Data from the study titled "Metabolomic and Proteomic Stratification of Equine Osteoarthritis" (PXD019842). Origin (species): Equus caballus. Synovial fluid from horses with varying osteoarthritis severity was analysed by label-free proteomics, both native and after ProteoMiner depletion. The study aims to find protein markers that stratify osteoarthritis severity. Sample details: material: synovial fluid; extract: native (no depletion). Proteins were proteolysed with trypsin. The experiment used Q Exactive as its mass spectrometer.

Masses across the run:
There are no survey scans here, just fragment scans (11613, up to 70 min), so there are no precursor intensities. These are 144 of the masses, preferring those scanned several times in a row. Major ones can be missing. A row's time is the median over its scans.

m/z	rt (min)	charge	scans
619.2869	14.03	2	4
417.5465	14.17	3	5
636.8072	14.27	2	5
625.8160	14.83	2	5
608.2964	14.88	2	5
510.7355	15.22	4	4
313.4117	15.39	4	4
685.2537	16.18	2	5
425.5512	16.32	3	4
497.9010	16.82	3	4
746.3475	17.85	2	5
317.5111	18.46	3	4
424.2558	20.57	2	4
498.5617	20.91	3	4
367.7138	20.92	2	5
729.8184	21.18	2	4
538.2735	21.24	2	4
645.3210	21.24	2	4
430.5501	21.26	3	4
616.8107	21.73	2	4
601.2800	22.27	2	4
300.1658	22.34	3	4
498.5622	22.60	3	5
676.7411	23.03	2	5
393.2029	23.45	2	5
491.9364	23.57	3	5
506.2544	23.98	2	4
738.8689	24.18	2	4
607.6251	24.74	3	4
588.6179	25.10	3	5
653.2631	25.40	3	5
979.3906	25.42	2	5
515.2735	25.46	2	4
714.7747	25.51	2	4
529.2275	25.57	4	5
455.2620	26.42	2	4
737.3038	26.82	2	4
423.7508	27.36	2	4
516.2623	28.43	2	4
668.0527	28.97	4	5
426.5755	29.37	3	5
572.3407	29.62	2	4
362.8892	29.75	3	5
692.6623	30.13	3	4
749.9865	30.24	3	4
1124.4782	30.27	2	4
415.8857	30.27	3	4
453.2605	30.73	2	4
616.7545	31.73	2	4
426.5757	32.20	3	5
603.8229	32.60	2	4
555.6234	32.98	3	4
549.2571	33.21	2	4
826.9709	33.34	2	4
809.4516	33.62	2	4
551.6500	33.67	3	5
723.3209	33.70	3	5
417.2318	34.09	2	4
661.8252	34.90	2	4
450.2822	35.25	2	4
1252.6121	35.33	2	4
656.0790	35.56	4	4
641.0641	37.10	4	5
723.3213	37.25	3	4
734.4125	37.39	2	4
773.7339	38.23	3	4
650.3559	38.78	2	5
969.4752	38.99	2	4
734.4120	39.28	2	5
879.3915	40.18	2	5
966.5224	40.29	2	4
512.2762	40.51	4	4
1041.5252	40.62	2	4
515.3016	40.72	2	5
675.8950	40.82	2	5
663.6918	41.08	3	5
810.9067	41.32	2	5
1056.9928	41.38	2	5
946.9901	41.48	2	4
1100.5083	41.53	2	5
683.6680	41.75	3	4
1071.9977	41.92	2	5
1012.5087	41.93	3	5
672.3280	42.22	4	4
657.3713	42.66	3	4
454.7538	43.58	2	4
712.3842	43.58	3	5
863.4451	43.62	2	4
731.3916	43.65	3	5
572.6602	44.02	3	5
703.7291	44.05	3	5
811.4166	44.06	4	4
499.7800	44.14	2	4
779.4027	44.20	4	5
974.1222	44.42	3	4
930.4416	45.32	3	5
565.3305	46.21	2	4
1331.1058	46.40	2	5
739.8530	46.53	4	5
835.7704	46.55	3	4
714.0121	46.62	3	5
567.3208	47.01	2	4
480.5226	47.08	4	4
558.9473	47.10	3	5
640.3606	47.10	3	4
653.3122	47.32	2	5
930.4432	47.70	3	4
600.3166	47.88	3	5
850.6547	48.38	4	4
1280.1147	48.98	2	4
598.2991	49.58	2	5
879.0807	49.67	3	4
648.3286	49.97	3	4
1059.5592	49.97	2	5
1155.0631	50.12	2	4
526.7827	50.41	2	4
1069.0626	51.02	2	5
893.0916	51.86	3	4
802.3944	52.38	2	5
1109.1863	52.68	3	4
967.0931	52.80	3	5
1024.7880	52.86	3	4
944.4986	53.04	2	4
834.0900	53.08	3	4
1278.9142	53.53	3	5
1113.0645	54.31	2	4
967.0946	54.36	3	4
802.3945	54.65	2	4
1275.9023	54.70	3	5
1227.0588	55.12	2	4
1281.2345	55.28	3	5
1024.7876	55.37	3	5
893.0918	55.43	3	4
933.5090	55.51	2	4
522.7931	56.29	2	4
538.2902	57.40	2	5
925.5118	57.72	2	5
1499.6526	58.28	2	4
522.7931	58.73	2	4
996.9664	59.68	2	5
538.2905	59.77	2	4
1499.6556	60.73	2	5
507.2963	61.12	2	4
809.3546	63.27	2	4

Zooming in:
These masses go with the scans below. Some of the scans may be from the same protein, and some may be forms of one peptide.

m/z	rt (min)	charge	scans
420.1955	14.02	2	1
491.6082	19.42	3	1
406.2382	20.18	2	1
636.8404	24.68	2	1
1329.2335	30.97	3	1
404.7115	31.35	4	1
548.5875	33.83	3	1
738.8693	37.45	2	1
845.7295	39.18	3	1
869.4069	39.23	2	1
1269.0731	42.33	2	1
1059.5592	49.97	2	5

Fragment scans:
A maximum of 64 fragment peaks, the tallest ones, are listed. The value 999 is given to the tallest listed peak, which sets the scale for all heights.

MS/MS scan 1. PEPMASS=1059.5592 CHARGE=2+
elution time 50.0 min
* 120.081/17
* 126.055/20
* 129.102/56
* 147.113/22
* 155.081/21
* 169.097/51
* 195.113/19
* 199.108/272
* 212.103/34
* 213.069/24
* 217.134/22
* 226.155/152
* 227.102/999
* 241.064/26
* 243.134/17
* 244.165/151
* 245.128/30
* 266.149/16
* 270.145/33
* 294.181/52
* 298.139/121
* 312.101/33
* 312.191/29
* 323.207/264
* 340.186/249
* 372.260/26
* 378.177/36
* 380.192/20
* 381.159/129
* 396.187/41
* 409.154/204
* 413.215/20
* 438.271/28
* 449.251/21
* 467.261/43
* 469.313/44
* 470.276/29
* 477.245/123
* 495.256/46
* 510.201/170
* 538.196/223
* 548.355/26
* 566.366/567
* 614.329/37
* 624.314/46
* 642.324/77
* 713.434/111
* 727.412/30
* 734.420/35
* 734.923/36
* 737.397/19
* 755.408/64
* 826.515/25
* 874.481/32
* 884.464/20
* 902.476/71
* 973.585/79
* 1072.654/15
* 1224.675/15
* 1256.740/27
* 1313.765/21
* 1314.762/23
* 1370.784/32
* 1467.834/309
Candidate: C[+39.9949]PAPELPGGPSVFIFPPKPK
Assignment confidence: 0.75
Not ruled out: another sequence or form (prob. 0.25)
From: Immunoglobulin heavy constant mu (IGHM, H9GZQ9), if the peptide is right
Matched peaks: y1+ = 147.113; y2+ = 244.165; y3+ = 372.260; y4+ = 469.313; y5+ = 566.366; y6+ = 713.434; y7+ = 826.515; y8+ = 973.585; y9+ = 1072.654; y11+ = 1256.740; y12+ = 1313.765; y13+ = 1370.784; y14+ = 1467.834; y14++ = 734.420; b2+ = 241.064; b3+ = 312.101; b4+ = 409.154; b5+ = 538.196; y1-H2O+ = 129.102; y2-H2O+ = 226.155; a2+ = 213.069; a4+ = 381.159; a5+ = 510.201; internal-PGG = 212.103; internal-PAP = 266.149; internal-APE = 298.139; internal-PPK = 323.207; internal-PEL = 340.186; internal-PGGPS = 396.187; internal-FPPK = 470.276; internal-PGGPSV = 495.256; immonium F = 120.081; y14++ M+1 = 734.923; y12+ M+1 = 1314.762

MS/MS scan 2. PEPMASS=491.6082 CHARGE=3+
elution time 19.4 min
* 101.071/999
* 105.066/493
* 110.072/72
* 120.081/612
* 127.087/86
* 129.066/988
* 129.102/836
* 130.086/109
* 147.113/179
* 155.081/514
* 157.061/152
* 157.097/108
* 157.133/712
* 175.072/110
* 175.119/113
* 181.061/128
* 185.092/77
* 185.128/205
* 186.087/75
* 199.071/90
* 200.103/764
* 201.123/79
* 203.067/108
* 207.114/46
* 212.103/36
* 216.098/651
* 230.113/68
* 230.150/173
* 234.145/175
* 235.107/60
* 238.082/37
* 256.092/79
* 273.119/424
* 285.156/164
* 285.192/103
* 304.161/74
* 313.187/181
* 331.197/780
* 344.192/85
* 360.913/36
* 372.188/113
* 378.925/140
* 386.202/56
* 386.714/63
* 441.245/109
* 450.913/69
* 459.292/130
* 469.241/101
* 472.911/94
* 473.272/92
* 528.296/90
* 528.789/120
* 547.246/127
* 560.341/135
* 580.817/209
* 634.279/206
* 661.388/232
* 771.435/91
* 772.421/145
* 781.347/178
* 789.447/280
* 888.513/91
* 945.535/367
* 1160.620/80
Candidate: GAAISQGVQTTKPSK
Assignment confidence: 0.99
Not ruled out: none in contention
From: a variant or close relative of Immmunoglobulin lambda light chain variable region (IGL, A0A0A1E981)
Matched peaks: y1+ = 147.113; y2+ = 234.145; y3+ = 331.197; y4+ = 459.292; y4++ = 230.150; y5+ = 560.341; y6+ = 661.388; y7+ = 789.447; y8+ = 888.513; y9+ = 945.535; y9++ = 473.272; y11+ = 1160.620; y11++ = 580.817; b2+ = 129.066; b3+ = 200.103; b4+ = 313.187; y1-H2O+ = 129.102; y1-NH3+ = 130.086; y3-H2O++ = 157.097; y7-H2O+ = 771.435; y7-NH3+ = 772.421; y7-NH3++ = 386.714; y10-H2O++ = 528.296; y10-NH3++ = 528.789; a2+ = 101.071; a4+ = 285.192; internal-AI-CO = 157.133; internal-PS = 185.092; internal-AI = 185.128; internal-QG = 186.087; internal-IS = 201.123; internal-QT-H2O = 212.103; internal-SQ = 216.098; internal-QT = 230.113; internal-SQG = 273.119; internal-QGV = 285.156; internal-SQGV = 372.188; internal-ISQG = 386.202

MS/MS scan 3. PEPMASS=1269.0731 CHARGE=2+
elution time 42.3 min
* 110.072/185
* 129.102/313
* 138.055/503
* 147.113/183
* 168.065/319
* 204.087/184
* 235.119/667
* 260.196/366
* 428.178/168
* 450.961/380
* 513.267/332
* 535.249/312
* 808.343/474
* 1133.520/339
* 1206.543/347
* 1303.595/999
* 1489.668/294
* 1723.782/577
Candidate: TGDPSGEGLPHWPAFDQNEGYLK with a sodium ion in place of a proton (+21.982 Da); the site is not settled
Assignment confidence: 0.40
Not ruled out: another sequence or form (prob. 0.60)
From: Carboxylic ester hydrolase (LOC100050685, A0A9L0SFT5), if the peptide is right
Matched peaks: y1+ = 147.113; y2+ = 260.196; y10+ = 1206.543; y11+ = 1303.595; y12+ = 1489.668; y14+ = 1723.782; y1-H2O+ = 129.102; internal-PH = 235.119; internal-PSGEG = 428.178; immonium H = 110.072

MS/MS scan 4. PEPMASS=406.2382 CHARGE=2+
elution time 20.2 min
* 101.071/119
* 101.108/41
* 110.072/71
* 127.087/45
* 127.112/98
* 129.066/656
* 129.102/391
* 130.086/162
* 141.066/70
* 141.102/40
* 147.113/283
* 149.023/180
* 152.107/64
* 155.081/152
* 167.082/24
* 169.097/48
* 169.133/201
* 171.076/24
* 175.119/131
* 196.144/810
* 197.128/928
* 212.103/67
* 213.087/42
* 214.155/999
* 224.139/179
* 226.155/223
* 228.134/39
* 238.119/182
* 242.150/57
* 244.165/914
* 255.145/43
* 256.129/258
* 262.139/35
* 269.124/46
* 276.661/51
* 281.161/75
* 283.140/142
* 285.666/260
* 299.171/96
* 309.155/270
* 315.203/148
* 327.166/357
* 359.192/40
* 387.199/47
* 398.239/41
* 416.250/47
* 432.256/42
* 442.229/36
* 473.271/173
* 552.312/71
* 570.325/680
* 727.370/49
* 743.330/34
Candidate: QIPGTAPK
Assignment confidence: 0.99
Not ruled out: none in contention
From: Immmunoglobulin lambda light chain variable region (IGL, A0A0A1E981)
Matched peaks: y1+ = 147.113; y2+ = 244.165; y3+ = 315.203; y4+ = 416.250; y5+ = 473.271; y6+ = 570.325; y6++ = 285.666; b2+ = 242.150; y1-H2O+ = 129.102; y1-NH3+ = 130.086; y2-H2O+ = 226.155; y4-H2O+ = 398.239; y5-H2O++ = 228.134; y6-H2O+ = 552.312; y6-H2O++ = 276.661; b2-H2O+ = 224.139; a1+ = 101.071; a2+ = 214.155; internal-PG-CO = 127.087; internal-AP-CO = 141.102; internal-PG = 155.081; internal-AP = 169.097; internal-PGT-H2O = 238.119; internal-PGT = 256.129; internal-PGTA = 327.166; immonium K = 101.108

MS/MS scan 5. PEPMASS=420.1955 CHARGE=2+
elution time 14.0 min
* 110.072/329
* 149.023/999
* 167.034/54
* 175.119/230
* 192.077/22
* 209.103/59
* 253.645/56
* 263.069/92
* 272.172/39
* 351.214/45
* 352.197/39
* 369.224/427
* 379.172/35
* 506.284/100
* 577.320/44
Candidate: M[+15.9949]DAHPPR
Assignment confidence: 0.99
Not ruled out: none in contention
From: Gelsolin (GSN, Q28372)
Matched peaks: y1+ = 175.119; y2+ = 272.172; y3+ = 369.224; y4+ = 506.284; y4++ = 253.645; y5+ = 577.320; b2+ = 263.069; y3-H2O+ = 351.214; y3-NH3+ = 352.197; internal-AH = 209.103; immonium H = 110.072

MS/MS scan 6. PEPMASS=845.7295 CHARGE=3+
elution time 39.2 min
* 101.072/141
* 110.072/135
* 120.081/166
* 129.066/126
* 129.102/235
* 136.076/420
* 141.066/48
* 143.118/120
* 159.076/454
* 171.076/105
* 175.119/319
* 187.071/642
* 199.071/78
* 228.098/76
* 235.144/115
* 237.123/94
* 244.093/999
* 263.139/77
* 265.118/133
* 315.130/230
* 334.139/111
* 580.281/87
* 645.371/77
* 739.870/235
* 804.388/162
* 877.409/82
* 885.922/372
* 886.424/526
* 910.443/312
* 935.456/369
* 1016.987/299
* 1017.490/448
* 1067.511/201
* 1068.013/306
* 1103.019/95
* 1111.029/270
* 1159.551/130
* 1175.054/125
Candidate: DAGASTYVYEFQHRPSFSSVMR
Assignment confidence: 0.99
Not ruled out: none in contention
From: Carboxylic ester hydrolase (LOC100050685, A0A9L0SFT5)
Matched peaks: y1+ = 175.119; y8+ = 910.443; y12++ = 739.870; y13++ = 804.388; y14++ = 885.922; y15++ = 935.456; y16++ = 1016.987; y17++ = 1067.511; y18++ = 1111.029; y20++ = 1175.054; b2+ = 187.071; b3+ = 244.093; b4+ = 315.130; y14-NH3++ = 877.409; a2+ = 159.076; internal-AG = 129.066; internal-YV-CO = 235.144; internal-TY-CO = 237.123; internal-YV = 263.139; internal-TY = 265.118; immonium Q = 101.072; immonium H = 110.072; immonium F = 120.081; immonium Y = 136.076; y14++ M+1 = 886.424; y16++ M+1 = 1017.490; y17++ M+1 = 1068.013

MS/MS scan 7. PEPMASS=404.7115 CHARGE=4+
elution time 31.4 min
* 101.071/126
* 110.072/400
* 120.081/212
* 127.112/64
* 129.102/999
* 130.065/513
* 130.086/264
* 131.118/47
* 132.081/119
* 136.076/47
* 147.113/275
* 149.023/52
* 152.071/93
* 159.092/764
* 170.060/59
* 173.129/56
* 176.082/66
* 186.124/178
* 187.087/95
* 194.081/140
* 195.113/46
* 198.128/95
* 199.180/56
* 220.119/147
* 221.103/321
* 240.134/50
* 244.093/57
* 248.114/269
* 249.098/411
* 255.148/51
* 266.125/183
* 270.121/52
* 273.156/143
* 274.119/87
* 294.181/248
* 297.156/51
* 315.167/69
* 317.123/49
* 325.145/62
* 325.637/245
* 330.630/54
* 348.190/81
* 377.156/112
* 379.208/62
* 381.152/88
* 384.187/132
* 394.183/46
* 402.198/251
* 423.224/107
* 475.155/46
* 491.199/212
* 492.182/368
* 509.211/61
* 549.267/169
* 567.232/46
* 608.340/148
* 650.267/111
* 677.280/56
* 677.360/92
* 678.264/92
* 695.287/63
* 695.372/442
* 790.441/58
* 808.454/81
Candidate: IQHQDWLSGKEFK
Assignment confidence: 0.99
Not ruled out: none in contention
From: Immunoglobulin heavy constant mu (IGHM, H9GZQ9)
Matched peaks: y1+ = 147.113; y2+ = 294.181; y3+ = 423.224; y5+ = 608.340; y6+ = 695.372; y6++ = 348.190; y7+ = 808.454; b3+ = 379.208; y1-H2O+ = 129.102; y1-NH3+ = 130.086; y6-H2O+ = 677.360; y7-H2O+ = 790.441; internal-SGK = 273.156; internal-GKE-H2O = 297.156; internal-GKE = 315.167; internal-HQD = 381.152; internal-QHQ = 394.183; internal-SGKE = 402.198; internal-QHQD = 509.211; internal-HQDW = 567.232; immonium Q = 101.071; immonium H = 110.072; immonium F = 120.081; immonium W = 159.092

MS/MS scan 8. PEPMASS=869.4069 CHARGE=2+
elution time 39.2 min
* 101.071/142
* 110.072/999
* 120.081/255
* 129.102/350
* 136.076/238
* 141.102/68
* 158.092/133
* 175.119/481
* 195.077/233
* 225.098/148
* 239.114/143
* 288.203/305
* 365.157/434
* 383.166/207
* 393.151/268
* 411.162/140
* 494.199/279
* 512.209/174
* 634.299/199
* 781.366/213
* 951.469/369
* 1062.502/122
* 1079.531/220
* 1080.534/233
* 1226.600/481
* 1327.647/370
Candidate: EGSHTFQGLFGC[+57.0215]ELR
Assignment confidence: 0.99
Not ruled out: none in contention
From: Zinc-alpha-2-glycoprotein (AZGP1, A0A3Q2I8Y6)
Matched peaks: y1+ = 175.119; y2+ = 288.203; y5+ = 634.299; y6+ = 781.366; y8+ = 951.469; y9+ = 1079.531; y10+ = 1226.600; y11+ = 1327.647; b4+ = 411.162; b5+ = 512.209; y1-NH3+ = 158.092; y9-NH3+ = 1062.502; b4-H2O+ = 393.151; b5-H2O+ = 494.199; a4+ = 383.166; internal-SH = 225.098; internal-HT = 239.114; immonium Q = 101.071; immonium H = 110.072; immonium F = 120.081; y9+ M+1 = 1080.534

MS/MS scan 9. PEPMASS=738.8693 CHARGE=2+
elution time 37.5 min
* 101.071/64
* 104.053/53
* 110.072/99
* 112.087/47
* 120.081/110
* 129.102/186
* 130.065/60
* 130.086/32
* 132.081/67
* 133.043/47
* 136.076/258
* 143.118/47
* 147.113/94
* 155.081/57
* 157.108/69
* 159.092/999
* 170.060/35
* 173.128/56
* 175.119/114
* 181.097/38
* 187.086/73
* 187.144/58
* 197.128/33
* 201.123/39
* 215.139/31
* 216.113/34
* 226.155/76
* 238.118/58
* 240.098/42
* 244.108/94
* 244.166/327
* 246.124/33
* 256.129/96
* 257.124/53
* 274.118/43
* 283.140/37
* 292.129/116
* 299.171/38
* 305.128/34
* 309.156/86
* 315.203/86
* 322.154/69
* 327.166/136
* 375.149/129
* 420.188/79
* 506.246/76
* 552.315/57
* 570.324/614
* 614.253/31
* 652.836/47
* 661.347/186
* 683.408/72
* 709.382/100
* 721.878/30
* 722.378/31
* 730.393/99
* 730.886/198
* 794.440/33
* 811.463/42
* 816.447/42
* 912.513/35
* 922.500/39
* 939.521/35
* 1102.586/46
Relative to scan 4, the neutral mass is about 665.26 Da heavier. The peaks in common include that scan's y1+, y2+, y3+ and y6+.
Candidate: MGWYQQIPGTAPK
Assignment confidence: 0.99
Not ruled out: none in contention
From: a variant or close relative of Immmunoglobulin lambda light chain variable region (IGL, A0A0A1E981)
Matched peaks: y1+ = 147.113; y2+ = 244.166; y3+ = 315.203; y6+ = 570.324; y7+ = 683.408; y8+ = 811.463; y9+ = 939.521; y10+ = 1102.586; b3+ = 375.149; y1-H2O+ = 129.102; y1-NH3+ = 130.086; y2-H2O+ = 226.155; y6-H2O+ = 552.315; y8-NH3+ = 794.440; y9-NH3+ = 922.500; internal-PG = 155.081; internal-GW-CO = 216.113; internal-PGT-H2O = 238.118; internal-GW = 244.108; internal-PGT = 256.129; internal-QQ = 257.124; internal-YQ = 292.129; internal-PGTA = 327.166; internal-YQQ = 420.188; immonium Q = 101.071; immonium M = 104.053; immonium Y = 136.076; immonium W = 159.092

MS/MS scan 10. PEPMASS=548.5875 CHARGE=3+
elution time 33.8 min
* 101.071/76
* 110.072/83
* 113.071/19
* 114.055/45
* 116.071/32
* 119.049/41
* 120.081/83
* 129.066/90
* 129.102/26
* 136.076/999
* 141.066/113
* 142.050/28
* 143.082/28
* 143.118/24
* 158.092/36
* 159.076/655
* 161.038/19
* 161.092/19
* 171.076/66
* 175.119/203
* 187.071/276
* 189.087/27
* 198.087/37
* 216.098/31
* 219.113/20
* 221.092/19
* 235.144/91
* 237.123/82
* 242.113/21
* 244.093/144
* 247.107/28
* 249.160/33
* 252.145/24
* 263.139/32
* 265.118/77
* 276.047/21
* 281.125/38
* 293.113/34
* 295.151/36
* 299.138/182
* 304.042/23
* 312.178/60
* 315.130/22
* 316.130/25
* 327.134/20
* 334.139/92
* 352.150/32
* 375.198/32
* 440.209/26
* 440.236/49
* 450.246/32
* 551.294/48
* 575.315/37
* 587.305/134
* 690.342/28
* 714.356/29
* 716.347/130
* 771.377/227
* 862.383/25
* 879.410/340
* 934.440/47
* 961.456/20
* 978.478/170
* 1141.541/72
Against scan 6, this peptide measures about 891.43 Da lighter. Recurring here: that scan's b2+, b3+, b4+ and y1+. Moved by the same mass, divided by the ion's charge: that scan's y14++ to 440.209 (y6++ here).
Candidate: DAGASTYVYEFQHR
Assignment confidence: 0.99
Not ruled out: none in contention
From: Carboxylic ester hydrolase (LOC100050685, A0A9L0SFT5)
Matched peaks: y1+ = 175.119; y2+ = 312.178; y3+ = 440.236; y4+ = 587.305; y5+ = 716.347; y6+ = 879.410; y6++ = 440.209; y7+ = 978.478; y8+ = 1141.541; b2+ = 187.071; b3+ = 244.093; b4+ = 315.130; y1-NH3+ = 158.092; y2-NH3+ = 295.151; y6-NH3+ = 862.383; y7-NH3+ = 961.456; a2+ = 159.076; a3+ = 216.098; internal-AG = 129.066; internal-ST-CO = 161.092; internal-ST-H2O = 171.076; internal-ST = 189.087; internal-YV-CO = 235.144; internal-TY-CO = 237.123; internal-TY-H2O = 247.107; internal-YV = 263.139; internal-TY = 265.118; internal-YE = 293.113; internal-STY-H2O = 334.139; internal-STY = 352.150; immonium Q = 101.071; immonium H = 110.072; immonium F = 120.081; immonium Y = 136.076

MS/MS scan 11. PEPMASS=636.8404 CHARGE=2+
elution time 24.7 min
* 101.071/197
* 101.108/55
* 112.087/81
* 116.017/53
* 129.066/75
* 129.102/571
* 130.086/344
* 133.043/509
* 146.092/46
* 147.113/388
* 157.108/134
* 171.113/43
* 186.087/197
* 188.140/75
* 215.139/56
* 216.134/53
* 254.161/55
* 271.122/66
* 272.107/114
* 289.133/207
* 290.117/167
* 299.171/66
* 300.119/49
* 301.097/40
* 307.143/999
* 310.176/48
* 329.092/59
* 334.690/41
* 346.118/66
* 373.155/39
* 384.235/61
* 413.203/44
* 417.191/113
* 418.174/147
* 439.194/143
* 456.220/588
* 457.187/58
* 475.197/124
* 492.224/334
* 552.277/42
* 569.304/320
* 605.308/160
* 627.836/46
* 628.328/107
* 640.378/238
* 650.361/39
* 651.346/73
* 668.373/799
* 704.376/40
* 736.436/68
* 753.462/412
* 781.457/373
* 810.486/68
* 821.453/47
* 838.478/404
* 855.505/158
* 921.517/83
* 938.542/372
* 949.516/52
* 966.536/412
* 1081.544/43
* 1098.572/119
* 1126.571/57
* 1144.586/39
Candidate: RPSDIVIGQC[+57.0215]K
Assignment confidence: 0.99
Not ruled out: none in contention
From: Histidine-rich glycoprotein (hrg, A0A915VF08)
Matched peaks: y1+ = 147.113; y2+ = 307.143; y4+ = 492.224; y5+ = 605.308; y6+ = 704.376; b2+ = 254.161; b4+ = 456.220; b5+ = 569.304; b6+ = 668.373; b6++ = 334.690; b7+ = 781.457; b8+ = 838.478; b9+ = 966.536; b10+ = 1126.571; y1-H2O+ = 129.102; y1-NH3+ = 130.086; y2-H2O+ = 289.133; y2-NH3+ = 290.117; y3-H2O+ = 417.191; y3-NH3+ = 418.174; y4-NH3+ = 475.197; b4-NH3+ = 439.194; b5-NH3+ = 552.277; b6-H2O+ = 650.361; b6-NH3+ = 651.346; b8-NH3+ = 821.453; b9-NH3+ = 949.516; a6+ = 640.378; a7+ = 753.462; a8+ = 810.486; a9+ = 938.542; a10+ = 1098.572; precursor-H2O++ = 627.836; precursor-NH3++ = 628.328; internal-IG = 171.113; internal-GQ = 186.087; internal-IGQ = 299.171; internal-PSD = 300.119; internal-GQC[+57.0215] = 346.118; internal-PSDI = 413.203; immonium Q = 101.071; immonium K = 101.108; immonium R-NH3 = 112.087; immonium C(cam) = 133.043

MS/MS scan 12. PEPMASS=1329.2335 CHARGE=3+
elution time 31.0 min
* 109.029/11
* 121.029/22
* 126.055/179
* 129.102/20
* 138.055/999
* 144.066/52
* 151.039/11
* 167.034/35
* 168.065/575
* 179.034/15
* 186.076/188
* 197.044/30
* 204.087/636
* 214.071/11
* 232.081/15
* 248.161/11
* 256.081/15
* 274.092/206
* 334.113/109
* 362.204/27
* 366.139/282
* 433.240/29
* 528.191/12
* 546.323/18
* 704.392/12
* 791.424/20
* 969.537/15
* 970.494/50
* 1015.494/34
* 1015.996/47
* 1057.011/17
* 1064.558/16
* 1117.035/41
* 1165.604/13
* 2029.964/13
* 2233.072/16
Candidate: VKDFNC[+57.0215]TTSSVSSALANTK with an N-glycan of about 1956 Da, composition not settled
Assignment confidence: 0.90
Not ruled out: none in contention
From: Histidine-rich glycoprotein (hrg, A0A915VF08)
Matched peaks: y2+ = 248.161; y3+ = 362.204; y4+ = 433.240; y5+ = 546.323; y7+ = 704.392; y8+ = 791.424; y11+ = 1064.558; y12+ = 1165.604; y1-H2O+ = 129.102; HexNAc fragment oxonium = 138.055; HexNAc fragment oxonium = 144.066; HexNAc-2H2O oxonium = 168.065; HexNAc-H2O oxonium = 186.076; HexNAc oxonium = 204.087; HexHexNAc oxonium = 366.139; Hex2HexNAc oxonium = 528.191; Y0++ = 1015.494; Y1++ = 1117.035; Y1+ = 2233.072; Y0++ M+1 = 1015.996

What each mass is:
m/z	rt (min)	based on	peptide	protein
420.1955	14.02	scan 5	M[+15.9949]DAHPPR	GSN
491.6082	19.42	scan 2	GAAISQGVQTTKPSK	a variant or close relative of IGL
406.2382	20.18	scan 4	QIPGTAPK	IGL
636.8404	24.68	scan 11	RPSDIVIGQC[+57.0215]K	hrg
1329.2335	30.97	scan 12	VKDFNC[+57.0215]TTSSVSSALANTK, glycosylated (about 1956 Da of glycan, composition uncertain)	hrg
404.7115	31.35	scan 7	IQHQDWLSGKEFK	IGHM
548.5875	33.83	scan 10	DAGASTYVYEFQHR	Carboxylic ester hydrolase (A0A9L0SFT5)
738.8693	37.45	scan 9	MGWYQQIPGTAPK	a variant or close relative of IGL
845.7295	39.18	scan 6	DAGASTYVYEFQHRPSFSSVMR	Carboxylic ester hydrolase (A0A9L0SFT5)
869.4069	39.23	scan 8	EGSHTFQGLFGC[+57.0215]ELR	AZGP1
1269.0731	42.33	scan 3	TGDPSGEGLPHWPAFDQNEGYLK with a sodium ion in place of a proton (+21.982 Da); the site is not settled (only a guess)	Carboxylic ester hydrolase (A0A9L0SFT5), if the peptide is right
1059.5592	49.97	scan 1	C[+39.9949]PAPELPGGPSVFIFPPKPK (uncertain)	IGHM, if the peptide is right

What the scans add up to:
- Scans 2, 4 and 9: 3 peptides of Immmunoglobulin lambda light chain variable region (IGL, A0A0A1E981) or of its close relatives.
- Scans 6 and 10: 2 peptides of Carboxylic ester hydrolase (LOC100050685, A0A9L0SFT5). These scans cover residues 425-446 of its 550 residues. Scan 3 may belong here too.
- Scans 11 and 12: 2 peptides of Histidine-rich glycoprotein (hrg, A0A915VF08). These scans cover residues 99-109 and 124-142 of its 509 residues.